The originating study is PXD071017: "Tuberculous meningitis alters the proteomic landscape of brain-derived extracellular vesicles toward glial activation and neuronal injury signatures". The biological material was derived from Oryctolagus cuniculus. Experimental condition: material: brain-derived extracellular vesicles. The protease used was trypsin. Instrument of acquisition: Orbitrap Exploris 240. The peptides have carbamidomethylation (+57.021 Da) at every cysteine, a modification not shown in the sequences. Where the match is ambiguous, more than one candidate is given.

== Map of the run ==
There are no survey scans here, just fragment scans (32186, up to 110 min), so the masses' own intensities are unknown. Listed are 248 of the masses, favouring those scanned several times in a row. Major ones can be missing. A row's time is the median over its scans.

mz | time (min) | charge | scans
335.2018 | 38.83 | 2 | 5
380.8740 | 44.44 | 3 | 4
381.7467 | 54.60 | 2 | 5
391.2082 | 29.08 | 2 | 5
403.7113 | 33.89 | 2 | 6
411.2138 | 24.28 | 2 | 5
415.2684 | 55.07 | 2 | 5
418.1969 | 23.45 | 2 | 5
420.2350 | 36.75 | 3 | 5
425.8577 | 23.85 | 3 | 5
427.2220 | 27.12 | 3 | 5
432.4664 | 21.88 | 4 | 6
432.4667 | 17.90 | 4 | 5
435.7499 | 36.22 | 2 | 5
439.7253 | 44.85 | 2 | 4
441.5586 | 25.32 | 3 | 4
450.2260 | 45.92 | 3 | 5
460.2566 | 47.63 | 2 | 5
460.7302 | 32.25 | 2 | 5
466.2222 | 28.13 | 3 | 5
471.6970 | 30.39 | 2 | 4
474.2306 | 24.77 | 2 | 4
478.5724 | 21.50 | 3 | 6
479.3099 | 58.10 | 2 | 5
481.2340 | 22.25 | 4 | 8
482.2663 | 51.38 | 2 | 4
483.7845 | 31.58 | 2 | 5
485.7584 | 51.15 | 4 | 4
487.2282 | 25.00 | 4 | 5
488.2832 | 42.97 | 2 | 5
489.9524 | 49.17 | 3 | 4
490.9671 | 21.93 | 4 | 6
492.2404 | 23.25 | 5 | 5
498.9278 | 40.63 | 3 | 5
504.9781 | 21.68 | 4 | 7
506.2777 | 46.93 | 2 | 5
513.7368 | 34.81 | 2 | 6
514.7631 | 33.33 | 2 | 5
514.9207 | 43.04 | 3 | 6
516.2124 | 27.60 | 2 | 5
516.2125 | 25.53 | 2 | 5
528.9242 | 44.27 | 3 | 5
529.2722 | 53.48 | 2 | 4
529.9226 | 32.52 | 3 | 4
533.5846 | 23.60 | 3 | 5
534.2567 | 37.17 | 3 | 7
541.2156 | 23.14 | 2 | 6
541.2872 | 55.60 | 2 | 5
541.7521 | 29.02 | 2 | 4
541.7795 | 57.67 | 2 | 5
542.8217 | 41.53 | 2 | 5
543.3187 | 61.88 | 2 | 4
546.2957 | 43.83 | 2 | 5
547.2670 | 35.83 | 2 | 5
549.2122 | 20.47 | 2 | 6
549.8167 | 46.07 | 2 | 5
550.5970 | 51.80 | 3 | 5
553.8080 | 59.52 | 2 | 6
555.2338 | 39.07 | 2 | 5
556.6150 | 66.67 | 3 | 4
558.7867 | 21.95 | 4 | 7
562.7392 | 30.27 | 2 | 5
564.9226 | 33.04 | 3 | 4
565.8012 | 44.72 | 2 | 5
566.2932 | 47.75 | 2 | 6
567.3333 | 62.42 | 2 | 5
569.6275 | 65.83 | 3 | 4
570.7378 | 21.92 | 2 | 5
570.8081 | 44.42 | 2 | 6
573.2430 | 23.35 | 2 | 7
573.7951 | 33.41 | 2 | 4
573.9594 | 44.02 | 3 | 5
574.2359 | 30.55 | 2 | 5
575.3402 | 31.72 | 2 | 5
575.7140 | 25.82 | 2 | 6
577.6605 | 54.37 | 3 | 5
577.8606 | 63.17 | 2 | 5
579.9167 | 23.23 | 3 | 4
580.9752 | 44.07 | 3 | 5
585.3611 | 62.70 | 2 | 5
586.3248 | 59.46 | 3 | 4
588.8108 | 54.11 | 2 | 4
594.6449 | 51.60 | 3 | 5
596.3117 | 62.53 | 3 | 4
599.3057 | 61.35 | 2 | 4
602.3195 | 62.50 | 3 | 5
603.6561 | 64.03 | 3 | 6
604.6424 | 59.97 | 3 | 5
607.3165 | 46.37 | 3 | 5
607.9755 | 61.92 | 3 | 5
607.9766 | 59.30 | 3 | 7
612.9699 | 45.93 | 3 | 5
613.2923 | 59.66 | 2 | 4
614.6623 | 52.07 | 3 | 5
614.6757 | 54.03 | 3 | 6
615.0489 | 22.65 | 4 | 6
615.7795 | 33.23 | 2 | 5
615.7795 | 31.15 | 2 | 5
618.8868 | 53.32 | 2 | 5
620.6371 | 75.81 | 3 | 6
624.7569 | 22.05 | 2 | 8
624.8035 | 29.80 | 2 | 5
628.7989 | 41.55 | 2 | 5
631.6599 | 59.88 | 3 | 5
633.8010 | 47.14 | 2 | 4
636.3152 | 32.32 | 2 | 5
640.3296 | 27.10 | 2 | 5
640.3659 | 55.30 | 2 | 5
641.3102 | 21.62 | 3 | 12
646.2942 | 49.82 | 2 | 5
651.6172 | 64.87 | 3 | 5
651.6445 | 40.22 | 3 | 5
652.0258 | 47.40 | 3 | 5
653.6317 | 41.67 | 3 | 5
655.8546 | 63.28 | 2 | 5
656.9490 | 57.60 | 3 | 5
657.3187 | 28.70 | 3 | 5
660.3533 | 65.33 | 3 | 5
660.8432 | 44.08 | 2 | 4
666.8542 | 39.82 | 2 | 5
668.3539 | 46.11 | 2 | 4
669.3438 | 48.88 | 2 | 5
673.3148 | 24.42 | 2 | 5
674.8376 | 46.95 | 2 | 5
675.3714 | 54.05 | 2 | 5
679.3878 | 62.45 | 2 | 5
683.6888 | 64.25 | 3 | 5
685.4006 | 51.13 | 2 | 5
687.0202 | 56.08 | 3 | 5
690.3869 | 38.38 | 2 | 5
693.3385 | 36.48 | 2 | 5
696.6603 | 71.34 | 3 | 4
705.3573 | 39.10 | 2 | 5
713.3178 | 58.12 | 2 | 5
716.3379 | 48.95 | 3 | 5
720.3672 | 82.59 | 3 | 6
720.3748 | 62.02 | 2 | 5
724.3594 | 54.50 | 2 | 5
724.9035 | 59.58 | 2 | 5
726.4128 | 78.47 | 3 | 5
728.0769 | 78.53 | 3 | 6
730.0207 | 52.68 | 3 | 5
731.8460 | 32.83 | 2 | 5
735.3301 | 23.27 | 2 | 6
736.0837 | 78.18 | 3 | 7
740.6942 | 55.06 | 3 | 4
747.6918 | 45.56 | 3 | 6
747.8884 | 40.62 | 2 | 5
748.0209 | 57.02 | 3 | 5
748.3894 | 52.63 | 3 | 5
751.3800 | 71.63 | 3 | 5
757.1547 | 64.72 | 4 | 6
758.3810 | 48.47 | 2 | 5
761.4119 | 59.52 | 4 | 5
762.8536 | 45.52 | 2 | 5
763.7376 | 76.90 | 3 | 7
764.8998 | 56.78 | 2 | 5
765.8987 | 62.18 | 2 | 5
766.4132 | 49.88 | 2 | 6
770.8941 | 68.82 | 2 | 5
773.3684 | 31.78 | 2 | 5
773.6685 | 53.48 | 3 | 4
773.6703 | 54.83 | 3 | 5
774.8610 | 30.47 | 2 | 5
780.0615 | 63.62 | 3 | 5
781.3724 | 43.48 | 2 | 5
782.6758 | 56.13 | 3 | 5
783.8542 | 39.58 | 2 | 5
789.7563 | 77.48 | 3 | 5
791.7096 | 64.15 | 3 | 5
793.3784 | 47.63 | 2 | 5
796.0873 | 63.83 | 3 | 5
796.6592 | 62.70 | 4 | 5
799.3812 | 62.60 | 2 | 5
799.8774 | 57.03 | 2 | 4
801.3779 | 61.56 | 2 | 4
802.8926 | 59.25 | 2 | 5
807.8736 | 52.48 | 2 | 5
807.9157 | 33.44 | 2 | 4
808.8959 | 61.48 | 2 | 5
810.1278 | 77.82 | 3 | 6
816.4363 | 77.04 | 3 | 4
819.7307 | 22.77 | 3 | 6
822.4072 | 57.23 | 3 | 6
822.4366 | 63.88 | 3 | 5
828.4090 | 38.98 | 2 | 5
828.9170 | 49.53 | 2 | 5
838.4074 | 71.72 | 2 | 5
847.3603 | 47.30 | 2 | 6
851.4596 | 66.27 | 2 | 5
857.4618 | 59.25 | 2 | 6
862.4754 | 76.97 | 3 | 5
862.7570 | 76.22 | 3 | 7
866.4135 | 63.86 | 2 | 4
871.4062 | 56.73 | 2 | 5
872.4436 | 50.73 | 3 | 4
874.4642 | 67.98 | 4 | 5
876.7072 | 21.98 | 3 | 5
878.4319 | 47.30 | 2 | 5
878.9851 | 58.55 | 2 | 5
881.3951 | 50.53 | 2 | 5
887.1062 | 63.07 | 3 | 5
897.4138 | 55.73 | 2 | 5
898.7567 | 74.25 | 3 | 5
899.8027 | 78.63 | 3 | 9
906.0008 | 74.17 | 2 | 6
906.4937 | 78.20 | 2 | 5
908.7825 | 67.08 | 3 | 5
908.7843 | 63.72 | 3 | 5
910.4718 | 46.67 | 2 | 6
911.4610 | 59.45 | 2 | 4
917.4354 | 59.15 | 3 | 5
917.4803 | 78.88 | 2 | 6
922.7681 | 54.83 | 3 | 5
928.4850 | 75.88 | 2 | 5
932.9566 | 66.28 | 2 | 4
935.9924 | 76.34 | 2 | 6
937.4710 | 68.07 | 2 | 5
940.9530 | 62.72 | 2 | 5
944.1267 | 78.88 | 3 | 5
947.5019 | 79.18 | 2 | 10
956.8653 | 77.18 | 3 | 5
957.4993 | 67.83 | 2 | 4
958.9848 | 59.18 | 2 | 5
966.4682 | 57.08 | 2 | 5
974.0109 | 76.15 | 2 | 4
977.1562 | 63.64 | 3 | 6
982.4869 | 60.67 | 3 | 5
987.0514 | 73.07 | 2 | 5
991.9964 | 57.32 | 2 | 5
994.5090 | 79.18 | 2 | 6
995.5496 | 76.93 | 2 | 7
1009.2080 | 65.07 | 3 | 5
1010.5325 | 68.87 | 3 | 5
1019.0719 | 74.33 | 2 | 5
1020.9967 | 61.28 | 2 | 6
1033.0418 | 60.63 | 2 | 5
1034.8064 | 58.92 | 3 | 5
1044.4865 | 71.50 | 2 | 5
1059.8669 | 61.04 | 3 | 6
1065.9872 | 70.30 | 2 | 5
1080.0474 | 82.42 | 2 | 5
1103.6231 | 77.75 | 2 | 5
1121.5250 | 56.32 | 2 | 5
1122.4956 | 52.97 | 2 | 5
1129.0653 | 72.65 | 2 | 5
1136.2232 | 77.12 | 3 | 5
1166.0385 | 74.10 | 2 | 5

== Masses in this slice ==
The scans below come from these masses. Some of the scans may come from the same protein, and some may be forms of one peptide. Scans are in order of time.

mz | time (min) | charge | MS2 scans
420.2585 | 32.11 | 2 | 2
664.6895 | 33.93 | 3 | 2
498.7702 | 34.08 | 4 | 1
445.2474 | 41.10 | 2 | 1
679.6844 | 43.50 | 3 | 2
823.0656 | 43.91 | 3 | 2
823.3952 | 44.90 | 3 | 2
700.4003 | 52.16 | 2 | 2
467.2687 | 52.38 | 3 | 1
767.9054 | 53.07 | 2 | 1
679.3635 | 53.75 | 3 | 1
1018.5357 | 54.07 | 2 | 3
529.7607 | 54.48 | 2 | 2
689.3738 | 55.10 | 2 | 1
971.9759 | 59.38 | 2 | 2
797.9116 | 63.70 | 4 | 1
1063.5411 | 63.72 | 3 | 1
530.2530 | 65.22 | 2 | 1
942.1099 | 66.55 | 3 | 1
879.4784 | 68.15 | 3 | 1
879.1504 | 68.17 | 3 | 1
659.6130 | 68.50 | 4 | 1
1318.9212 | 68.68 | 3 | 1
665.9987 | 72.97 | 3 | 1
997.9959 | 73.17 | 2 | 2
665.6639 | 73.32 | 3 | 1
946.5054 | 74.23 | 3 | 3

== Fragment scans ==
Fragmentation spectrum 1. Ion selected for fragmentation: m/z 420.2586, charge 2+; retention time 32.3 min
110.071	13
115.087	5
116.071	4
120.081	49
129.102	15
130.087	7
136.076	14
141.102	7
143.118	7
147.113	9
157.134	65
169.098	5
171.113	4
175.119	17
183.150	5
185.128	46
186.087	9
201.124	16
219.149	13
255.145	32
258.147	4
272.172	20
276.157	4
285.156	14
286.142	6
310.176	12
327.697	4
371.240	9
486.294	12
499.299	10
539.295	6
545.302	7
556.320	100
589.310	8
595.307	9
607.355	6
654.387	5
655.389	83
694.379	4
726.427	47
What each peak is: 175.119 y1+ +R; 272.172 y2+ +P; 371.240 y3+ +V; 499.299 y4+ +Q; 556.320 y5+ +G; 655.389 y6+ +V; 726.427 y7+ +A; 185.128 b2+ +LA; 255.145 y2-NH3+; 539.295 y5-NH3+; 157.134 a2+; 143.118 internal-AV-CO; 171.113 internal-AV; 186.087 internal-GQ; 285.156 internal-VGQ
Candidates, best first:
* LAVGQVPR - near certain
Protein: Transketolase (TKT, G1TAH7)

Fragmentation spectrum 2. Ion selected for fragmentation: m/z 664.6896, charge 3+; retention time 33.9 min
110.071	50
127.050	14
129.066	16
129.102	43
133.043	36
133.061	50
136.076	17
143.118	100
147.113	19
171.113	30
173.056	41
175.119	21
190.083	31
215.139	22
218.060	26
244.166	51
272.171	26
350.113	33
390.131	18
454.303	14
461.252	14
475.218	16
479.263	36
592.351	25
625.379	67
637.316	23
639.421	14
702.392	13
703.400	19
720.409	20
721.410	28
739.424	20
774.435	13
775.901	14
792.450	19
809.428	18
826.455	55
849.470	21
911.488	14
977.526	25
What each peak is: 147.113 y1+ +K; 244.166 y2+ +P; 454.303 y4+ +PL; 639.421 y6+ +GK; 775.901 y13++; 911.488 y16++ +TGI; 171.113 b2+ +GI; 129.102 y1-H2O+; 143.118 a2+; 110.071 H immonium
Candidates, best first:
* GITGIEDKESWHGKPLPK - very likely
Protein: Transketolase (TKT, G1TAH7)

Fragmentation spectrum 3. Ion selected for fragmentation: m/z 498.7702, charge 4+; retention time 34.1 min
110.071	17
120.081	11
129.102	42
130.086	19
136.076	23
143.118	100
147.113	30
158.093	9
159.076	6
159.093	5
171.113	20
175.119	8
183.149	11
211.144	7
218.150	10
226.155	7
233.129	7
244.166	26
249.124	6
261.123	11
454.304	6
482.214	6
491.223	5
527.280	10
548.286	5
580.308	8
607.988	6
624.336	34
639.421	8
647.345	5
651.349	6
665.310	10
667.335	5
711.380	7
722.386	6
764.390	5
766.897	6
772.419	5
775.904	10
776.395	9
Same neutral mass as scan 2, at another charge and at about the same time. The peaks in common include scan 2's b2+, y1+, y2+, y4+, y6+ and y13++.
What each peak is: 147.113 y1+ +K; 244.166 y2+ +P; 454.304 y4+ +PL; 639.421 y6+ +GK; 711.380 y12++; 775.904 y13++ +E; 607.988 y16+++ +TGI; 171.113 b2+ +GI; 129.102 y1-H2O+; 130.086 y1-NH3+; 226.155 y2-H2O+; 766.897 y13-H2O++; 143.118 a2+; 159.076 internal-TG; 183.149 internal-PL-CO; 211.144 internal-PL; 110.071 H immonium; 159.093 W immonium
Candidates, best first:
* GITGIEDKESWHGKPLPK - very likely
Protein: Transketolase (TKT, G1TAH7)

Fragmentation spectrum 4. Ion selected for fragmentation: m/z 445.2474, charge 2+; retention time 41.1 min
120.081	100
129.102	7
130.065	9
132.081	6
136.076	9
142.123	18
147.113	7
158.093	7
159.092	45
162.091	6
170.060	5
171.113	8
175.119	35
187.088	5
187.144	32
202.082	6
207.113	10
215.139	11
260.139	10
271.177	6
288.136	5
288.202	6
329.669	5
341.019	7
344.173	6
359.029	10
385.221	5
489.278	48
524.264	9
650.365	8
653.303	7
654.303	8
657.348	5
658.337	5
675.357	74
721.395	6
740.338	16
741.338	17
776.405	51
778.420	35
What each peak is: 175.119 y1+ +R; 288.202 y2+ +I; 489.278 y4+ +SN; 675.357 y5+ +W; 776.405 y6+ +T; 215.139 b2+ +IT; 158.093 y1-NH3+; 271.177 y2-NH3+; 385.221 y3-NH3+; 657.348 y5-H2O+; 658.337 y5-NH3+; 329.669 y5-NH3++; 187.144 a2+; 202.082 internal-SN; 260.139 internal-TW-CO; 288.136 internal-TW; 159.092 W immonium
Candidates, best first:
* ITWSNIR - near certain
Protein: V-type proton ATPase catalytic subunit A (ATP6V1A, G1SR29)

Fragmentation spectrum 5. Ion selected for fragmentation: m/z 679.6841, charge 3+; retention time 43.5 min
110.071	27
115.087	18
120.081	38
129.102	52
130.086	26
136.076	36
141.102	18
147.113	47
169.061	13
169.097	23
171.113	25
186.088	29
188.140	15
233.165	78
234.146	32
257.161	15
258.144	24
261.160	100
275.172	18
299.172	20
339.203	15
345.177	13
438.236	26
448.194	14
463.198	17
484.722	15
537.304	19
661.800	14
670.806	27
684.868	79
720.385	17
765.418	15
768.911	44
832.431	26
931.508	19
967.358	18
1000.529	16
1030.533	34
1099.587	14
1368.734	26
What each peak is: 147.113 y1+ +K; 275.172 y2+ +Q; 438.236 y3+ +Y; 537.304 y4+ +V; 765.418 y6+ +LD; 1030.533 y8+ +HQ; 1368.734 y11+ +PLQ; 684.868 y11++; 720.385 y12++ +A; 768.911 y13++ +P; 171.113 b2+ +LG; 299.172 b3+ +Q; 129.102 y1-H2O+; 130.086 y1-NH3+; 257.161 y2-H2O+; 258.144 y2-NH3+; 141.102 internal-PA-CO; 169.097 internal-PA; 186.088 internal-GQ; 339.203 internal-PLQ; 110.071 H immonium; 136.076 Y immonium
Candidates, best first:
* LGQSDPAPLQHQLDVYQK - near certain
Protein: Transketolase (TKT, G1TAH7)

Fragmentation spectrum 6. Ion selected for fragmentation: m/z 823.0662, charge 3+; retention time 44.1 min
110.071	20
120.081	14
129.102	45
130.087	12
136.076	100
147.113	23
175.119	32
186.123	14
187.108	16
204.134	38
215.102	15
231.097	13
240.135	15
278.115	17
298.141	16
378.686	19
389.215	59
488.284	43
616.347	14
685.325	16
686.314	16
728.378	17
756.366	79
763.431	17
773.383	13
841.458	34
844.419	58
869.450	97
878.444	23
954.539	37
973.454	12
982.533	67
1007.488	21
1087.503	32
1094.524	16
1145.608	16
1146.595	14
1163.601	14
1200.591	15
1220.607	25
What each peak is: 147.113 y1+ +K; 204.134 y2+ +G; 389.215 y4+ +GQ; 488.284 y5+ +V; 616.347 y6+ +Q; 878.444 y8+ +DF; 1007.488 y9+ +E; 1094.524 y10+ +S; 685.325 b6+; 756.366 b7+ +A; 378.686 b7++; 869.450 b8+ +I; 982.533 b9+ +I; 1145.608 b10+ +Y; 129.102 y1-H2O+; 130.087 y1-NH3+; 186.123 y2-H2O+; 187.108 y2-NH3+; 841.458 a8+; 954.539 a9+; 278.115 internal-YN; 120.081 F immonium; 136.076 Y immonium
Candidates, best first:
* TSRPENAIIYNNSEDFQVGQGK - near certain
Protein: Transketolase (TKT, G1TAH7)

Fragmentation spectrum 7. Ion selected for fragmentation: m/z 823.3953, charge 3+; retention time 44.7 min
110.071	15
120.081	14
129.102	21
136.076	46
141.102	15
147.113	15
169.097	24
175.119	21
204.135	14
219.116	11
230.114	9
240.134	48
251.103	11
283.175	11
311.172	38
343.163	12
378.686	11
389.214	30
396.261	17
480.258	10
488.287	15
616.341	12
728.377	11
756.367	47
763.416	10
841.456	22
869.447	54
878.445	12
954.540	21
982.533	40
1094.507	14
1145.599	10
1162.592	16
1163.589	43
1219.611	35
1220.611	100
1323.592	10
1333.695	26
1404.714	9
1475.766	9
Against scan 6, the neutral mass is about 0.99 Da heavier. Shared peaks include that scan's b10+, y1+, y2+, y4+, y5+, y6+, y8+ and y10+.
What each peak is: 147.113 y1+ +K; 204.135 y2+ +G; 389.214 y4+ +GQ; 488.287 y5+ +V; 616.341 y6+ +Q; 763.416 y7+ +F; 878.445 y8+ +D; 1094.507 y10+ +SE; 1323.592 y12+ +NN[Deamidated]; 343.163 b6++; 756.367 b7+ +A; 378.686 b7++; 869.447 b8+ +I; 982.533 b9+ +I; 1145.599 b10+ +Y; 129.102 y1-H2O+; 841.456 a8+; 954.540 a9+; 120.081 F immonium; 136.076 Y immonium
Candidates, best first:
* TSRPENAIIYNN[Deamidated]SEDFQVGQGK - toss-up
* TSRPENAIIYN[Deamidated]NSEDFQVGQGK - toss-up
Same sequence; the site is what is uncertain.
Protein: Transketolase (TKT, G1TAH7)

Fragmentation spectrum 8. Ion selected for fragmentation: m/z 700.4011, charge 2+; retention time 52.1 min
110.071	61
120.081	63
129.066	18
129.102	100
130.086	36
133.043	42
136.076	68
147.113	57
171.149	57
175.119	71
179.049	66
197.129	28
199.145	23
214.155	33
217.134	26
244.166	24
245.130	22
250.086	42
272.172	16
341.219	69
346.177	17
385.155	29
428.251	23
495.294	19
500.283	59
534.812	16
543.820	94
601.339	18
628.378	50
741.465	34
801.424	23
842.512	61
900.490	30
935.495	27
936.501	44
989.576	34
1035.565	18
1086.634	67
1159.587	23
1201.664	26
What each peak is: 175.119 y1+ +R; 500.283 y4+ +PLD; 628.378 y5+ +K; 741.465 y6+ +I; 842.512 y7+ +T; 989.576 y8+ +F; 495.294 y8++; 1086.634 y9+ +P; 543.820 y9++; 1201.664 y10+ +D; 601.339 y10++; 199.145 b2+ +VV; 534.812 y9-H2O++; 171.149 a2+; 217.134 internal-PF-CO; 245.130 internal-PF; 346.177 internal-PFT; 120.081 F immonium
Candidates, best first:
* VVDPFTIKPLDR - near certain
Protein: Transketolase (TKT, G1TAH7)
Likely co-fragmented peptide: QICVVMLESPPK, charge 2, m/z 700.86; its peaks: 147.113 y1+; 244.166 y2+; 341.219 y3+; 428.251 y4+; 801.424 y7+; 900.490 y8+; 1159.587 y10+

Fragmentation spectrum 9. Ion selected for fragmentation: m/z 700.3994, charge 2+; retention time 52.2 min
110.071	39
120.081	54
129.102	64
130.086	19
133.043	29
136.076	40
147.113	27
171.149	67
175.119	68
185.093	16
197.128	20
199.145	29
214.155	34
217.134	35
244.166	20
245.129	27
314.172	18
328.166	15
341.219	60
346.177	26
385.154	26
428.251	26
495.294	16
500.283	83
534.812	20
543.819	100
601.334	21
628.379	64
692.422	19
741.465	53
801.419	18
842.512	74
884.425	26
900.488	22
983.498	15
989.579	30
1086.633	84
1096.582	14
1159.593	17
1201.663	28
Same precursor as scan 8 and at about the same time. Shared peaks include scan 8's y6+, y7+, y8+, y8++, y9+, y9++, y10+ and y10++.
What each peak is: 175.119 y1+ +R; 500.283 y4+ +PLD; 628.379 y5+ +K; 741.465 y6+ +I; 842.512 y7+ +T; 989.579 y8+ +F; 495.294 y8++; 1086.633 y9+ +P; 543.819 y9++; 1201.663 y10+ +D; 601.334 y10++; 199.145 b2+ +VV; 314.172 b3+ +D; 534.812 y9-H2O++; 171.149 a2+; 217.134 internal-PF-CO; 245.129 internal-PF; 328.166 internal-PFT-H2O; 346.177 internal-PFT; 120.081 F immonium
Candidates, best first:
* VVDPFTIKPLDR - near certain
Protein: Transketolase (TKT, G1TAH7)
Likely co-fragmented peptide: QICVVMLESPPK, charge 2, m/z 700.86; its peaks: 147.113 y1+; 244.166 y2+; 341.219 y3+; 428.251 y4+; 801.419 y7+; 900.488 y8+; 1159.593 y10+

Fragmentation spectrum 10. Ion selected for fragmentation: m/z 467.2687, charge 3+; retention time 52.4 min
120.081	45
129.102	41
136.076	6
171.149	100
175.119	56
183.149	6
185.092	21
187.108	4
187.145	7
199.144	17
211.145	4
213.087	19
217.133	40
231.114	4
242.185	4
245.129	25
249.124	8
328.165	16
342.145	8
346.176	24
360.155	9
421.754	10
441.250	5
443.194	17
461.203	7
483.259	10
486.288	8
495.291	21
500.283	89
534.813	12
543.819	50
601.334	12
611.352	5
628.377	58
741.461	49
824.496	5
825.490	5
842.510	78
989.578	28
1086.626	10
The same neutral mass as scan 9, in a different charge state and at about the same time. Recurring here: that scan's y5+, y6+, y7+, y8+, y8++, y9+, y9++ and y10++.
What each peak is: 175.119 y1+ +R; 500.283 y4+ +PLD; 628.377 y5+ +K; 741.461 y6+ +I; 842.510 y7+ +T; 421.754 y7++; 989.578 y8+ +F; 495.291 y8++; 1086.626 y9+ +P; 543.819 y9++; 601.334 y10++ +D; 199.144 b2+ +VV; 483.259 y4-NH3+; 611.352 y5-NH3+; 824.496 y7-H2O+; 825.490 y7-NH3+; 486.288 y8-H2O++; 534.813 y9-H2O++; 171.149 a2+; 183.149 internal-PL-CO; 185.092 internal-DP-CO; 211.145 internal-PL; 213.087 internal-DP; 217.133 internal-PF-CO; 231.114 internal-FT-H2O; 242.185 internal-IK; 245.129 internal-PF; 249.124 internal-FT; 328.165 internal-PFT-H2O; 346.176 internal-PFT; 360.155 internal-DPF; 461.203 internal-DPFT; 120.081 F immonium
Candidates, best first:
* VVDPFTIKPLDR - near certain
Protein: Transketolase (TKT, G1TAH7)

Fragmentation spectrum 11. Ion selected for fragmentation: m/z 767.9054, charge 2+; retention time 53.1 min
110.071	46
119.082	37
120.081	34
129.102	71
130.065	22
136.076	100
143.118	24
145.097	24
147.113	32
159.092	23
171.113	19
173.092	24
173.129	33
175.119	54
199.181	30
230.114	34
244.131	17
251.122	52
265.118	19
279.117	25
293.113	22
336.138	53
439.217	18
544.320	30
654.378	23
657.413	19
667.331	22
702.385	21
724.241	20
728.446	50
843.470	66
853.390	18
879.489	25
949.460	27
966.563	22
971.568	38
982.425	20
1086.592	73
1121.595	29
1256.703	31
What each peak is: 175.119 y1+ +R; 544.320 y5+; 657.413 y6+ +I; 728.446 y7+ +A; 843.470 y8+ +D; 971.568 y9+ +K; 1086.592 y10+ +D; 1256.703 y12+ +GI; 702.385 y13++ +F; 279.117 b2+ +MF; 336.138 b3+ +G; 251.122 a2+; 143.118 internal-GI-CO; 171.113 internal-GI; 244.131 internal-DK; 120.081 F immonium
Candidates, best first:
* MFGIDKDAIAQAVR - near certain
Protein: Transketolase (TKT, G1TAH7)

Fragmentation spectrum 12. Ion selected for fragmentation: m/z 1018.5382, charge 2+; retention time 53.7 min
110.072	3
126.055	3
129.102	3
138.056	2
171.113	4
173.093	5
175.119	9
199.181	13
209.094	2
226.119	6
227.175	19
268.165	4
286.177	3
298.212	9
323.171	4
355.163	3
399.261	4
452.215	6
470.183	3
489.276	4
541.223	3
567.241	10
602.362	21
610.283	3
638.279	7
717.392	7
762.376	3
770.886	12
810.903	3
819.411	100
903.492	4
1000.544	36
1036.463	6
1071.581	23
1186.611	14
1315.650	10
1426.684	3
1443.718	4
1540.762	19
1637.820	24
What each peak is: 175.119 y1+ +R; 489.276 y4+ +SNI; 602.362 y5+ +I; 717.392 y6+ +D; 903.492 y8+ +SV; 1000.544 y9+ +P; 1071.581 y10+ +A; 1186.611 y11+ +D; 1315.650 y12+ +E; 1443.718 y13+ +Q; 1540.762 y14+ +P; 770.886 y14++; 1637.820 y15+ +P; 819.411 y15++; 227.175 b2+ +IL; 298.212 b3+ +A; 399.261 b4+ +T; 1426.684 y13-NH3+; 762.376 y14-NH3++; 810.903 y15-NH3++; 199.181 a2+; 173.093 internal-AT; 226.119 internal-PQ; 268.165 internal-LAT-H2O; 286.177 internal-LAT; 323.171 internal-PPQ; 355.163 internal-PQE; 452.215 internal-PPQE; 541.223 internal-PQEDA; 567.241 internal-PPQED; 638.279 internal-PPQEDA
Candidates, best first:
* ILATPPQEDAPSVDISNIR - near certain
Protein: Transketolase (TKT, G1TAH7)

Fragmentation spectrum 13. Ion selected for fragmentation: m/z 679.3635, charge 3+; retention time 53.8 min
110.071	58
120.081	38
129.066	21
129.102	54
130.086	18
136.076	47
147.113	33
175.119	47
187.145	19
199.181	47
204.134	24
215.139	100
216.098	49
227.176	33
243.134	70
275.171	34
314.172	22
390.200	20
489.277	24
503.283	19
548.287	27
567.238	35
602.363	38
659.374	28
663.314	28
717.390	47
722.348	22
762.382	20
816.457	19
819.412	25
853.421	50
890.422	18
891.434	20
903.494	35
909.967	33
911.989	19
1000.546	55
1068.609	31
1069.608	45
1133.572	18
The same neutral mass as scan 12, at another charge and at about the same time. Recurring here: scan 12's b2+, y1+, y4+, y5+, y6+, y8+, y9+ and y15++.
What each peak is: 175.119 y1+ +R; 489.277 y4+ +SNI; 602.363 y5+ +I; 717.390 y6+ +D; 816.457 y7+ +V; 903.494 y8+ +S; 1000.546 y9+ +P; 819.412 y15++; 227.176 b2+ +IL; 199.181 a2+; 567.238 internal-PPQED
Candidates, best first:
* ILATPPQEDAPSVDISNIR - near certain
Protein: Transketolase (TKT, G1TAH7)
Likely co-fragmented peptide: LEAELAAHEPAIQGVLDAGK, charge 3, m/z 678.03; its peaks: 147.113 y1+; 204.134 y2+; 243.134 b2+; 275.171 y3+; 314.172 b3+; 390.200 y4+; 503.283 y5+; 659.374 y7+; 1068.609 y11+

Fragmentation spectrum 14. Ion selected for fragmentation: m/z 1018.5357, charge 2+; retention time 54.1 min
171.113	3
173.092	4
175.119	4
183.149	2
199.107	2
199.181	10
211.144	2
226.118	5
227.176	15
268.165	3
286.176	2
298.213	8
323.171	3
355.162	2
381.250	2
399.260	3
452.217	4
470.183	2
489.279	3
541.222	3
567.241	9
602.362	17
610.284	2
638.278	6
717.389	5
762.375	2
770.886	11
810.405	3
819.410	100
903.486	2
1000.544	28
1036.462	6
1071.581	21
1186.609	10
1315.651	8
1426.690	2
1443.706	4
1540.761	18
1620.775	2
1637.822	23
The same precursor as scan 12 and at about the same time. Shared peaks include scan 12's y10+, y11+, y12+, y13+, y14+, y14++, y15+ and y15++.
What each peak is: 175.119 y1+ +R; 489.279 y4+ +SNI; 602.362 y5+ +I; 717.389 y6+ +D; 903.486 y8+ +SV; 1000.544 y9+ +P; 1071.581 y10+ +A; 1186.609 y11+ +D; 1315.651 y12+ +E; 1443.706 y13+ +Q; 1540.761 y14+ +P; 770.886 y14++; 1637.822 y15+ +P; 819.410 y15++; 227.176 b2+ +IL; 298.213 b3+ +A; 399.260 b4+ +T; 1426.690 y13-NH3+; 762.375 y14-NH3++; 1620.775 y15-NH3+; 810.405 y15-H2O++; 381.250 b4-H2O+; 199.181 a2+; 171.113 internal-TP-CO; 173.092 internal-AT; 199.107 internal-TP; 226.118 internal-PQ; 268.165 internal-LAT-H2O; 286.176 internal-LAT; 323.171 internal-PPQ; 355.162 internal-PQE; 452.217 internal-PPQE; 541.222 internal-PQEDA; 567.241 internal-PPQED; 638.278 internal-PPQEDA
Candidates, best first:
* ILATPPQEDAPSVDISNIR - near certain
Protein: Transketolase (TKT, G1TAH7)

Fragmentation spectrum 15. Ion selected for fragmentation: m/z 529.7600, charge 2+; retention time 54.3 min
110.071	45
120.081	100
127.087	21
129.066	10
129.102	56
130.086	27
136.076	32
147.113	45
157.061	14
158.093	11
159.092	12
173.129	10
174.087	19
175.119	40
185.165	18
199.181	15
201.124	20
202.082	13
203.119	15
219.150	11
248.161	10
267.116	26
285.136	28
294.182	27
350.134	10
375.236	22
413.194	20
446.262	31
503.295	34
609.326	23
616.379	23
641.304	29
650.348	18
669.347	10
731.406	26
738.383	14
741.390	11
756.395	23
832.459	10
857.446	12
What each peak is: 147.113 y1+ +K; 294.182 y2+ +F; 609.326 y5+ +SDL; 756.395 y6+ +F; 857.446 y7+ +T; 202.082 b2+ +NS; 129.102 y1-H2O+; 130.086 y1-NH3+; 738.383 y6-H2O+; 174.087 a2+; 350.134 internal-FSD; 120.081 F immonium
Candidates, best first:
* NSTFSDLFK - near certain
Protein: Transketolase (TKT, G1TAH7)
Likely co-fragmented peptide: FHQLDITDLQSIR, charge 3, m/z 529.28; its peaks: 175.119 y1+; 285.136 b2+; 375.236 y3+; 413.194 b3+; 503.295 y4+; 616.379 y5+; 641.304 b5+; 731.406 y6+; 832.459 y7+

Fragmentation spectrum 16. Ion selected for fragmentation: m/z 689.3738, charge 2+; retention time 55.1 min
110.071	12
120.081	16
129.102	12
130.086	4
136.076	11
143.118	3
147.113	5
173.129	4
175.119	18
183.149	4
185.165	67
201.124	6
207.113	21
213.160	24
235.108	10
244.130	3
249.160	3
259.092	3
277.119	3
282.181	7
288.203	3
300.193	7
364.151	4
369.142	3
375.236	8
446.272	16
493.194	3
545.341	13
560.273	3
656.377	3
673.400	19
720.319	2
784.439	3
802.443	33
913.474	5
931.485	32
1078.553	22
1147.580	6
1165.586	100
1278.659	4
What each peak is: 175.119 y1+ +R; 288.203 y2+ +I; 375.236 y3+ +S; 446.272 y4+ +A; 545.341 y5+ +V; 673.400 y6+ +Q; 802.443 y7+ +E; 931.485 y8+ +E; 1078.553 y9+ +F; 1165.586 y10+ +S; 1278.659 y11+ +I; 213.160 b2+ +VI; 300.193 b3+ +S; 656.377 y6-NH3+; 784.439 y7-H2O+; 913.474 y8-H2O+; 1147.580 y10-H2O+; 282.181 b3-H2O+; 185.165 a2+; 173.129 internal-IS-CO; 201.124 internal-IS; 207.113 internal-SF-CO; 235.108 internal-SF; 259.092 internal-EE; 277.119 internal-FE; 364.151 internal-SFE; 493.194 internal-SFEE; 120.081 F immonium
Candidates, best first:
* VISFEEQVASIR - near certain
Protein: COP9 signalosome complex subunit 4 (COPS4, G1SJN4)

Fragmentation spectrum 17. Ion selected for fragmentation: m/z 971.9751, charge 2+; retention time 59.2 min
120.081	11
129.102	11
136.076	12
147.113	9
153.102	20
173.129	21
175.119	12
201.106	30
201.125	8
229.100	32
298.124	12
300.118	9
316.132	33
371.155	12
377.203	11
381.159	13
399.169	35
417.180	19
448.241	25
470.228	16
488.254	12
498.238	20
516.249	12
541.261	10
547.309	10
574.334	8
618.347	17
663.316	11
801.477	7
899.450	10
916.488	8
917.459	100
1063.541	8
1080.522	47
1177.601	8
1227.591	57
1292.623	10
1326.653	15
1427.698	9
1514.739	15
What each peak is: 147.113 y1+ +K; 377.203 y3+ +TE; 448.241 y4+ +A; 547.309 y5+ +V; 618.347 y6+ +A; 917.459 y9+ +PSD; 1080.522 y10+ +Y; 1227.591 y11+ +F; 1326.653 y12+ +V; 1427.698 y13+ +T; 1514.739 y14+ +S; 201.125 b2+ +SI; 516.249 b5+ +PMS; 129.102 y1-H2O+; 899.450 y9-H2O+; 498.238 b5-H2O+; 173.129 a2+; 488.254 a5+; 201.106 internal-PM-CO; 229.100 internal-PM; 298.124 internal-PMS-H2O; 300.118 internal-PSD; 316.132 internal-PMS; 371.155 internal-PSDA; 417.180 internal-PMST; 470.228 internal-PSDAV; 541.261 internal-PSDAVA; 663.316 internal-PMSTVF; 120.081 F immonium; 136.076 Y immonium
Candidates, best first:
* SIPMSTVFYPSDAVATEK - near certain
Protein: Transketolase (TKT, G1TAH7)
Likely co-fragmented peptide: TSIDAYDNFDNISLAQR, charge 2, m/z 971.96; its peaks: 175.119 y1+; 574.334 y5+; 916.488 y8+; 1177.601 y10+; 1292.623 y11+

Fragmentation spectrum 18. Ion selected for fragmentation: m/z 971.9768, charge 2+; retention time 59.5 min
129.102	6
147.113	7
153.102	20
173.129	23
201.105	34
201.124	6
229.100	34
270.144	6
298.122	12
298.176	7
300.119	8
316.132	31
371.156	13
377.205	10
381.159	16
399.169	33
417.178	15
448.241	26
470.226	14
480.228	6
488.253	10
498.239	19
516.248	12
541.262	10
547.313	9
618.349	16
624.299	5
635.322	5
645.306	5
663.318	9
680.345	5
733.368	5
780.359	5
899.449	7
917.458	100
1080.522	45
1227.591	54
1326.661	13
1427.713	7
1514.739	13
Same precursor as scan 17 and at about the same time. Recurring here: that scan's y5+, y6+, y9+, y10+, y11+, y12+, y13+ and y14+.
What each peak is: 147.113 y1+ +K; 377.205 y3+ +TE; 448.241 y4+ +A; 547.313 y5+ +V; 618.349 y6+ +A; 733.368 y7+ +D; 917.458 y9+ +PS; 1080.522 y10+ +Y; 1227.591 y11+ +F; 1326.661 y12+ +V; 1427.713 y13+ +T; 1514.739 y14+ +S; 201.124 b2+ +SI; 298.176 b3+ +P; 516.248 b5+ +MS; 129.102 y1-H2O+; 899.449 y9-H2O+; 498.239 b5-H2O+; 173.129 a2+; 488.253 a5+; 201.105 internal-PM-CO; 229.100 internal-PM; 298.122 internal-PMS-H2O; 300.119 internal-PSD; 316.132 internal-PMS; 371.156 internal-PSDA; 417.178 internal-PMST; 470.226 internal-PSDAV; 541.262 internal-PSDAVA; 663.318 internal-PMSTVF
Candidates, best first:
* SIPMSTVFYPSDAVATEK - near certain
Protein: Transketolase (TKT, G1TAH7)

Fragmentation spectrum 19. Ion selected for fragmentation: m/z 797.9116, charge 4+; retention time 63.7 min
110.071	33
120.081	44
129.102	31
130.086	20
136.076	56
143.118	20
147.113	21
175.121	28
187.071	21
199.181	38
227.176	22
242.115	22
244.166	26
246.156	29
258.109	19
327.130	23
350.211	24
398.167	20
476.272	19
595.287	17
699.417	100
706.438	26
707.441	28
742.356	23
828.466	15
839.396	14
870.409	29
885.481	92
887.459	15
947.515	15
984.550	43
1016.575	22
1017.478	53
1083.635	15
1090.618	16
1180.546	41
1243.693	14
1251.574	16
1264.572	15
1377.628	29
What each peak is: 175.121 y1+ +R; 246.156 y2+ +A; 699.417 y7+; 350.211 y7++; 828.466 y8+ +E; 885.481 y9+ +G; 984.550 y10+ +V; 227.176 b2+ +IL; 1377.628 b12+; 199.181 a2+; 187.071 internal-EG; 258.109 internal-GEA; 110.071 H immonium; 136.076 Y immonium
Candidates, best first:
* ILTVEDHYYEGGIGEAVSTAVVGEPGVTVAR - very likely
Protein: Transketolase (TKT, G1TAH7)
Likely co-fragmented peptide: ENTAYFQFFSDAR, charge 2, m/z 798.36; its peaks: 595.287 y5+; 742.356 y6+; 870.409 y7+; 1017.478 y8+; 1180.546 y9+

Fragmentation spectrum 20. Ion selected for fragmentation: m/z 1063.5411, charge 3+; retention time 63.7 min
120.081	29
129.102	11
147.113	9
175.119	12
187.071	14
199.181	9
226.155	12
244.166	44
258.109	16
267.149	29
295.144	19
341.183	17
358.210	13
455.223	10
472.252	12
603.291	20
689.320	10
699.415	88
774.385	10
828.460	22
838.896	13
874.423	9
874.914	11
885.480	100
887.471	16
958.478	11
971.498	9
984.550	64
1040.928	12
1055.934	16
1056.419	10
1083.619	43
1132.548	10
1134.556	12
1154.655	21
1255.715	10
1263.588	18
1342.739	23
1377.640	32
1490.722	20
The same neutral mass as scan 19, at another charge and at about the same time. Recurring here: that scan's b12+, y1+, y7+, y8+, y9+ and y10+.
What each peak is: 175.119 y1+ +R; 699.415 y7+; 828.460 y8+ +E; 885.480 y9+ +G; 984.550 y10+ +V; 1083.619 y11+ +V; 1154.655 y12+ +A; 1255.715 y13+ +T; 1342.739 y14+ +S; 971.498 b8+; 1134.556 b9+ +Y; 1263.588 b10+ +E; 1377.640 b12+ +GG; 689.320 b12++; 1490.722 b13+ +I; 774.385 b14++ +G; 838.896 b15++ +E; 874.423 b16++ +A; 199.181 a2+; 187.071 internal-EG; 258.109 internal-GEA
Candidates, best first:
* ILTVEDHYYEGGIGEAVSTAVVGEPGVTVAR - near certain
Protein: Transketolase (TKT, G1TAH7)

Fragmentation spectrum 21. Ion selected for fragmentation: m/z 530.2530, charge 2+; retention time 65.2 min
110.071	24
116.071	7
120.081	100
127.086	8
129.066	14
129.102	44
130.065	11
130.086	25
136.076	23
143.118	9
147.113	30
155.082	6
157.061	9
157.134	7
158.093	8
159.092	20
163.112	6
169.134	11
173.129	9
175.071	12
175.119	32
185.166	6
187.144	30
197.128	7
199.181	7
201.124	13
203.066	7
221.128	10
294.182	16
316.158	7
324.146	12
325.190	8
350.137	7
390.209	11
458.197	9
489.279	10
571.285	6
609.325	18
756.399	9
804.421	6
Relative to scan 15, the neutral mass is about 0.99 Da heavier. Recurring here: that scan's y1+, y2+, y5+ and y6+. Moved by the same mass: that scan's b2+ to 203.066.
What each peak is: 147.113 y1+ +K; 294.182 y2+ +F; 609.325 y5+ +SDL; 756.399 y6+ +F; 203.066 b2+ +N[Deamidated]S; 129.102 y1-H2O+; 130.086 y1-NH3+; 175.071 a2+; 350.137 internal-FSD; 120.081 F immonium
Candidates, best first:
* N[Deamidated]STFSDLFK - near certain
Protein: Transketolase (TKT, G1TAH7)

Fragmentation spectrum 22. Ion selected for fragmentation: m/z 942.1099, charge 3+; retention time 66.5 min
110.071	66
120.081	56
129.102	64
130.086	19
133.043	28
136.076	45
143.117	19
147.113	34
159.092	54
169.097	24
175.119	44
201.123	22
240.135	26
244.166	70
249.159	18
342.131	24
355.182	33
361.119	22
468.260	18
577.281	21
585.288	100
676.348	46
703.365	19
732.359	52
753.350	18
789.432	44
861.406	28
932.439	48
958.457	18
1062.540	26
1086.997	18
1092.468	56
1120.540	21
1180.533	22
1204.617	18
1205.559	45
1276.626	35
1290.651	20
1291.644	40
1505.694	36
What each peak is: nothing assigned
Candidates, best first: unknown

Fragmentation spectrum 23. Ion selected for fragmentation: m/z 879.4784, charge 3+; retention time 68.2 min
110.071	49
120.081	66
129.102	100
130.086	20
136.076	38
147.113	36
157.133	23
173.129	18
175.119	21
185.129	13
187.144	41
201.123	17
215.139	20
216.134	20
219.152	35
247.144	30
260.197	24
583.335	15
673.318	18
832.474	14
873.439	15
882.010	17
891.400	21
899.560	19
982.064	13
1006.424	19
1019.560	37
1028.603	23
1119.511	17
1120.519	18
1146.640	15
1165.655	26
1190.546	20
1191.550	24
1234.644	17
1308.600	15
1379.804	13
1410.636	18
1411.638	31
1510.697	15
What each peak is: 147.113 y1+ +K; 260.197 y2+ +L; 187.144 y3++ +L; 899.560 y9+; 1028.603 y10+ +E; 1165.655 y11+ +H; 583.335 y11++; 1379.804 y13+ +TL; 832.474 y17++; 882.010 y18++ +V; 982.064 y20++ +TV; 216.134 b2+ +SK; 673.318 b6+; 873.439 b8+ +TV; 129.102 y1-H2O+; 130.086 y1-NH3+; 110.071 H immonium
Candidates, best first:
* SKDDQVTVVGAGVTLHEALAAAELLK as its M+1 isotope - very likely
Protein: Transketolase (TKT, G1TAH7)

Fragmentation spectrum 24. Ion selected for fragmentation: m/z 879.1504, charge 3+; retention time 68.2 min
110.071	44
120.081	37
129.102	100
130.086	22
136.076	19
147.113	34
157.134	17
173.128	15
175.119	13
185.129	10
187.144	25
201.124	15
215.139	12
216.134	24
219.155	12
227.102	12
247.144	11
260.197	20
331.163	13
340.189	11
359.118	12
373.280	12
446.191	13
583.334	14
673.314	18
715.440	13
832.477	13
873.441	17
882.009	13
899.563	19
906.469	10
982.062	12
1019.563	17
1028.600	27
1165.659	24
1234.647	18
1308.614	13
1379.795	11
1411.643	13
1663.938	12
What each peak is: 147.113 y1+ +K; 260.197 y2+ +L; 373.280 y3+ +L; 187.144 y3++; 715.440 y7+; 899.563 y9+ +AL; 1028.600 y10+ +E; 1165.659 y11+ +H; 583.334 y11++; 1379.795 y13+ +TL; 1663.938 y17+; 832.477 y17++; 882.009 y18++ +V; 982.062 y20++ +TV; 216.134 b2+ +SK; 331.163 b3+ +D; 446.191 b4+ +D; 673.314 b6+ +QV; 873.441 b8+ +TV; 129.102 y1-H2O+; 130.086 y1-NH3+; 157.134 internal-AL-CO; 173.128 internal-VT-CO; 185.129 internal-AL; 201.124 internal-VT; 215.139 internal-TL; 359.118 internal-DDQ; 110.071 H immonium
Candidates, best first:
* SKDDQVTVVGAGVTLHEALAAAELLK - near certain
Protein: Transketolase (TKT, G1TAH7)

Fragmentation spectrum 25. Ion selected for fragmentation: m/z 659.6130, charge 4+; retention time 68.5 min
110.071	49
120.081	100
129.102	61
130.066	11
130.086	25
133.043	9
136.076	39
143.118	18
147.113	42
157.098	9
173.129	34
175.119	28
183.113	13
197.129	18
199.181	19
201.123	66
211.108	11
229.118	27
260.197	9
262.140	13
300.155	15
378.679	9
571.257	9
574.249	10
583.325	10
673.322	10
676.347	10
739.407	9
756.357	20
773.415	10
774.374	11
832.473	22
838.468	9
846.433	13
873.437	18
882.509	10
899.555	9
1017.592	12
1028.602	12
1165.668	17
The same neutral mass as scan 24, in a different charge state and at about the same time. Recurring here: that scan's b8+, y1+, y2+, y9+, y10+, y11+, y11++ and y17++.
What each peak is: 147.113 y1+ +K; 260.197 y2+ +L; 899.555 y9+; 1028.602 y10+ +E; 1165.668 y11+ +H; 583.325 y11++; 832.473 y17++; 574.249 b5+; 673.322 b6+ +V; 774.374 b7+ +T; 873.437 b8+ +V; 129.102 y1-H2O+; 130.086 y1-NH3+; 756.357 b7-H2O+; 378.679 b7-H2O++; 110.071 H immonium
Candidates, best first:
* SKDDQVTVVGAGVTLHEALAAAELLK - very likely
Protein: Transketolase (TKT, G1TAH7)

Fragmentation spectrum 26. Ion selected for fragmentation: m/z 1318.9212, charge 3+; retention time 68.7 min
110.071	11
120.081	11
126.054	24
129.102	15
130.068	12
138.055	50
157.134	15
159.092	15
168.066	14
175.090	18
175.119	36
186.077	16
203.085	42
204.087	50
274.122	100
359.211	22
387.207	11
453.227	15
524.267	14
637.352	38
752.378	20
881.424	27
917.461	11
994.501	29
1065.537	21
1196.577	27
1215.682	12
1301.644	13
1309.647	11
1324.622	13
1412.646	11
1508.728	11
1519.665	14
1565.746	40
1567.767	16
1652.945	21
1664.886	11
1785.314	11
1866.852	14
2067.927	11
What each peak is: 175.119 y1+ +R; 453.227 y3+ +MF; 524.267 y4+ +A; 637.352 y5+ +L; 752.378 y6+ +D; 881.424 y7+ +E; 994.501 y8+ +L; 1065.537 y9+ +A; 1196.577 y10+ +M; 1324.622 y11+ +Q; 1508.728 y13+ +PS; 1565.746 y14+ +G; 1866.852 y17+ +GED; 1519.665 y28++; 203.085 b2+ +MA; 274.122 b3+ +A; 387.207 b4+ +I; 175.090 a2+; 359.211 a4+; 110.071 H immonium; 120.081 F immonium
Candidates, best first:
* MAAISESNIN[Deamidated]VCGSHCGVSIGEDGPSQMALEDLAMFR - likely
* MAAISESNINVCGSHCGVSIGEDGPSQMALEDLAMFR as its M+1 isotope - long shot
* MAAISESN[Deamidated]INVCGSHCGVSIGEDGPSQMALEDLAMFR - long shot
The extra dalton could be deamidation or an isotope peak.
Protein: Transketolase (TKT, G1TAH7)

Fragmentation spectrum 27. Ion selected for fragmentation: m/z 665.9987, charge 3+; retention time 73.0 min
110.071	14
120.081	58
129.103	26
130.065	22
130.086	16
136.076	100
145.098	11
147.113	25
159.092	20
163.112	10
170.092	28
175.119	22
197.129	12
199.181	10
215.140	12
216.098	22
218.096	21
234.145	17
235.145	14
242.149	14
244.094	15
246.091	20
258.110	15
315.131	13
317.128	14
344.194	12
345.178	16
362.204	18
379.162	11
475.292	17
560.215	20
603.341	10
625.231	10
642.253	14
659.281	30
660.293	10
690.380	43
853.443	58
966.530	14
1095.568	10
What each peak is: 147.113 y1+ +K; 234.145 y2+ +S; 362.204 y3+ +Q; 475.292 y4+ +I; 603.341 y5+ +Q; 690.380 y6+ +S; 853.443 y7+ +Y; 966.530 y8+ +I; 1095.568 y9+ +E; 246.091 b2+ +NM; 317.128 b3+ +A; 560.215 b5+ +DQ; 659.281 b6+ +V; 129.103 y1-H2O+; 130.086 y1-NH3+; 344.194 y3-H2O+; 345.178 y3-NH3+; 642.253 b6-NH3+; 218.096 a2+; 216.098 internal-SQ; 242.149 internal-IQ; 244.094 internal-DQ; 258.110 internal-QE; 315.131 internal-ADQ; 379.162 internal-YSQ; 136.076 Y immonium
Candidates, best first:
* NMADQVIQEIYSQIQSK as its M+1 isotope - near certain
Protein: Transketolase (TKT, G1TAH7)

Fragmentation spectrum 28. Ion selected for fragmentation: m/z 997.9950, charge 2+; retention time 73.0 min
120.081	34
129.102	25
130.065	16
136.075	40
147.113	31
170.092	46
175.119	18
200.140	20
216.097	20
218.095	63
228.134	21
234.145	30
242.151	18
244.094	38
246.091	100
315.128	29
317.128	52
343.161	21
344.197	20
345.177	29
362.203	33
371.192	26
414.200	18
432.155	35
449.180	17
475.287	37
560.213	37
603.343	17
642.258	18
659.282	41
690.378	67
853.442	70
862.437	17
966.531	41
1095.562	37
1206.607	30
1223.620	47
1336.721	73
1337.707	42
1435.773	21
What each peak is: 147.113 y1+ +K; 234.145 y2+ +S; 362.203 y3+ +Q; 475.287 y4+ +I; 603.343 y5+ +Q; 690.378 y6+ +S; 853.442 y7+ +Y; 966.531 y8+ +I; 1095.562 y9+ +E; 1223.620 y10+ +Q; 1336.721 y11+ +I; 1435.773 y12+ +V; 246.091 b2+ +NM; 317.128 b3+ +A; 432.155 b4+ +D; 560.213 b5+ +Q; 659.282 b6+ +V; 129.102 y1-H2O+; 344.197 y3-H2O+; 345.177 y3-NH3+; 1206.607 y10-NH3+; 642.258 b6-NH3+; 218.095 a2+; 200.140 internal-QV-CO; 216.097 internal-SQ; 228.134 internal-QV; 242.151 internal-IQ; 244.094 internal-DQ; 315.128 internal-ADQ; 343.161 internal-DQV; 371.192 internal-IQE; 414.200 internal-ADQV; 136.075 Y immonium
Candidates, best first:
* NMADQVIQEIYSQIQSK - near certain
Protein: Transketolase (TKT, G1TAH7)

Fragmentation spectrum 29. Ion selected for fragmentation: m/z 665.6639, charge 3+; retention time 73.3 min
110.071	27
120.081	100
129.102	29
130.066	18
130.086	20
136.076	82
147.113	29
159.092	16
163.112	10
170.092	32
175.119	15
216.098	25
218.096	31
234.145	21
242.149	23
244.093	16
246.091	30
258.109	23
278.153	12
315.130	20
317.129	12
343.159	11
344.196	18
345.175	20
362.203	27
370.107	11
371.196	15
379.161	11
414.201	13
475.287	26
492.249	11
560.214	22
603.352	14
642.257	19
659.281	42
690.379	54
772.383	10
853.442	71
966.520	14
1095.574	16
Same neutral mass as scan 28, at another charge and at about the same time. Shared peaks include scan 28's y2+, y3+, y4+, y5+, y6+, y7+, y8+ and y9+.
What each peak is: 147.113 y1+ +K; 234.145 y2+ +S; 362.203 y3+ +Q; 475.287 y4+ +I; 603.352 y5+ +Q; 690.379 y6+ +S; 853.442 y7+ +Y; 966.520 y8+ +I; 1095.574 y9+ +E; 246.091 b2+ +NM; 317.129 b3+ +A; 560.214 b5+ +DQ; 659.281 b6+ +V; 129.102 y1-H2O+; 130.086 y1-NH3+; 344.196 y3-H2O+; 345.175 y3-NH3+; 642.257 b6-NH3+; 218.096 a2+; 216.098 internal-SQ; 242.149 internal-IQ; 244.093 internal-DQ; 258.109 internal-QE; 315.130 internal-ADQ; 343.159 internal-DQV; 371.196 internal-IQE; 379.161 internal-YSQ; 414.201 internal-ADQV; 492.249 internal-IYSQ; 136.076 Y immonium
Candidates, best first:
* NMADQVIQEIYSQIQSK - near certain
Protein: Transketolase (TKT, G1TAH7)

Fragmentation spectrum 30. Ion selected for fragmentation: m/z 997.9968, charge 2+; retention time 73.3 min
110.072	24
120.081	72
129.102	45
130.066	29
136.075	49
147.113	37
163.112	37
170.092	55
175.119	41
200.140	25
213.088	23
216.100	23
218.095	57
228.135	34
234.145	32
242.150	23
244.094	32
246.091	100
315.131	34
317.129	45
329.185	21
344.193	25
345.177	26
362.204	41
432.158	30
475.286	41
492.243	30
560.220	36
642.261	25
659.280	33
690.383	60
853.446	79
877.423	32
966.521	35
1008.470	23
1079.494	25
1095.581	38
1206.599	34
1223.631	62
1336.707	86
Same precursor as scan 28 and at about the same time. Recurring here: that scan's y3+, y4+, y6+, y7+, y8+, y9+, y10+ and y11+.
What each peak is: 147.113 y1+ +K; 234.145 y2+ +S; 362.204 y3+ +Q; 475.286 y4+ +I; 690.383 y6+ +SQ; 853.446 y7+ +Y; 966.521 y8+ +I; 1095.581 y9+ +E; 1223.631 y10+ +Q; 1336.707 y11+ +I; 246.091 b2+ +NM; 317.129 b3+ +A; 432.158 b4+ +D; 560.220 b5+ +Q; 659.280 b6+ +V; 129.102 y1-H2O+; 344.193 y3-H2O+; 345.177 y3-NH3+; 1206.599 y10-NH3+; 642.261 b6-NH3+; 218.095 a2+; 200.140 internal-QV-CO; 216.100 internal-SQ; 228.135 internal-QV; 242.150 internal-IQ; 244.094 internal-DQ; 315.131 internal-ADQ; 329.185 internal-SQI; 492.243 internal-IYSQ; 136.075 Y immonium
Candidates, best first:
* NMADQVIQEIYSQIQSK - near certain
Protein: Transketolase (TKT, G1TAH7)

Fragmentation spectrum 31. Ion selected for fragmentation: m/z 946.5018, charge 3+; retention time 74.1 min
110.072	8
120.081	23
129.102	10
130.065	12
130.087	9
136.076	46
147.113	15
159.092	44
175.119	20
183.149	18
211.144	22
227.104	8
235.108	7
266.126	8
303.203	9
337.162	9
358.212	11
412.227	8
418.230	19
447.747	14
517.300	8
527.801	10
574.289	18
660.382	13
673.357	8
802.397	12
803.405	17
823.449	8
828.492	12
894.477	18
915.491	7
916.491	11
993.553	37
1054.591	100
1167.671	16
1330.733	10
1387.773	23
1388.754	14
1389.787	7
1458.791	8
What each peak is: 175.119 y1+ +R; 828.492 y7+; 1054.591 y9+ +PE; 527.801 y9++; 1167.671 y10+ +L; 1330.733 y11+ +Y; 1387.773 y12+ +G; 1458.791 y13+ +A; 266.126 b3+ +GHA; 337.162 b4+ +A; 660.382 b7+ +PIL; 823.449 b8+ +Y; 412.227 b8++; 894.477 b9+ +A; 447.747 b9++; 993.553 b10+ +V; 183.149 internal-PI-CO; 211.144 internal-PI; 227.104 internal-PE; 235.108 internal-YA; 110.072 H immonium; 136.076 Y immonium; 159.092 W immonium
Candidates, best first:
* GHAAPILYAVWAEAGYLPEAELLNLR - near certain
Protein: Transketolase (TKT, G1TAH7)

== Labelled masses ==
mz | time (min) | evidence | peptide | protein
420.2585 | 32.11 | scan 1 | LAVGQVPR | TKT
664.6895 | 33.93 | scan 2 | GITGIEDKESWHGKPLPK | TKT
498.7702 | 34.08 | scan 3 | GITGIEDKESWHGKPLPK | TKT
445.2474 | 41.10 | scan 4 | ITWSNIR | ATP6V1A
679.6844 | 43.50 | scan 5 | LGQSDPAPLQHQLDVYQK | TKT
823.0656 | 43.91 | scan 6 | TSRPENAIIYNNSEDFQVGQGK | TKT
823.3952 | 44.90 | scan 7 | TSRPENAIIYNN[Deamidated]SEDFQVGQGK (site uncertain) | TKT
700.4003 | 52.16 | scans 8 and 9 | VVDPFTIKPLDR | TKT
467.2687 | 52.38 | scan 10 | VVDPFTIKPLDR | TKT
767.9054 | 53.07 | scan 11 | MFGIDKDAIAQAVR | TKT
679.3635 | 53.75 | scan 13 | ILATPPQEDAPSVDISNIR | TKT
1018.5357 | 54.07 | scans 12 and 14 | ILATPPQEDAPSVDISNIR | TKT
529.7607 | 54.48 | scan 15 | NSTFSDLFK | TKT
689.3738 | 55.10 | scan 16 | VISFEEQVASIR | COPS4
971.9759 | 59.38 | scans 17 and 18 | SIPMSTVFYPSDAVATEK | TKT
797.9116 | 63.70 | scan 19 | ILTVEDHYYEGGIGEAVSTAVVGEPGVTVAR | TKT
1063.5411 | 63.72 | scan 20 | ILTVEDHYYEGGIGEAVSTAVVGEPGVTVAR | TKT
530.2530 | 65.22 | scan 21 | N[Deamidated]STFSDLFK | TKT
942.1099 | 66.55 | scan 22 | unknown | -
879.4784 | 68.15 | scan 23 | SKDDQVTVVGAGVTLHEALAAAELLK as its M+1 isotope | TKT
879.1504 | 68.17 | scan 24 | SKDDQVTVVGAGVTLHEALAAAELLK | TKT
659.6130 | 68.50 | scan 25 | SKDDQVTVVGAGVTLHEALAAAELLK | TKT
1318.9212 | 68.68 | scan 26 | MAAISESNIN[Deamidated]VCGSHCGVSIGEDGPSQMALEDLAMFR (uncertain) | TKT
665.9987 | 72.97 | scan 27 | NMADQVIQEIYSQIQSK as its M+1 isotope | TKT
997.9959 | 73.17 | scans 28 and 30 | NMADQVIQEIYSQIQSK | TKT
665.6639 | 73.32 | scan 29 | NMADQVIQEIYSQIQSK | TKT
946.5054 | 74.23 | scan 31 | GHAAPILYAVWAEAGYLPEAELLNLR | TKT

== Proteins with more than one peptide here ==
- Scans 1, 2, 3, 5, 6, 7, 8, 9, 10, 11, 12, 13, 14, 15, 17, 18, 19, 20, 21, 23, 24, 25, 26, 27, 28, 29, 30 and 31: 14 peptides of Transketolase (TKT, G1TAH7). These scans cover residues 76-101, 187-204, 247-281, 284-302, 344-352, 402-456, 472-493, 498-523, 531-542, 556-594 and 604-617 of its 623 residues.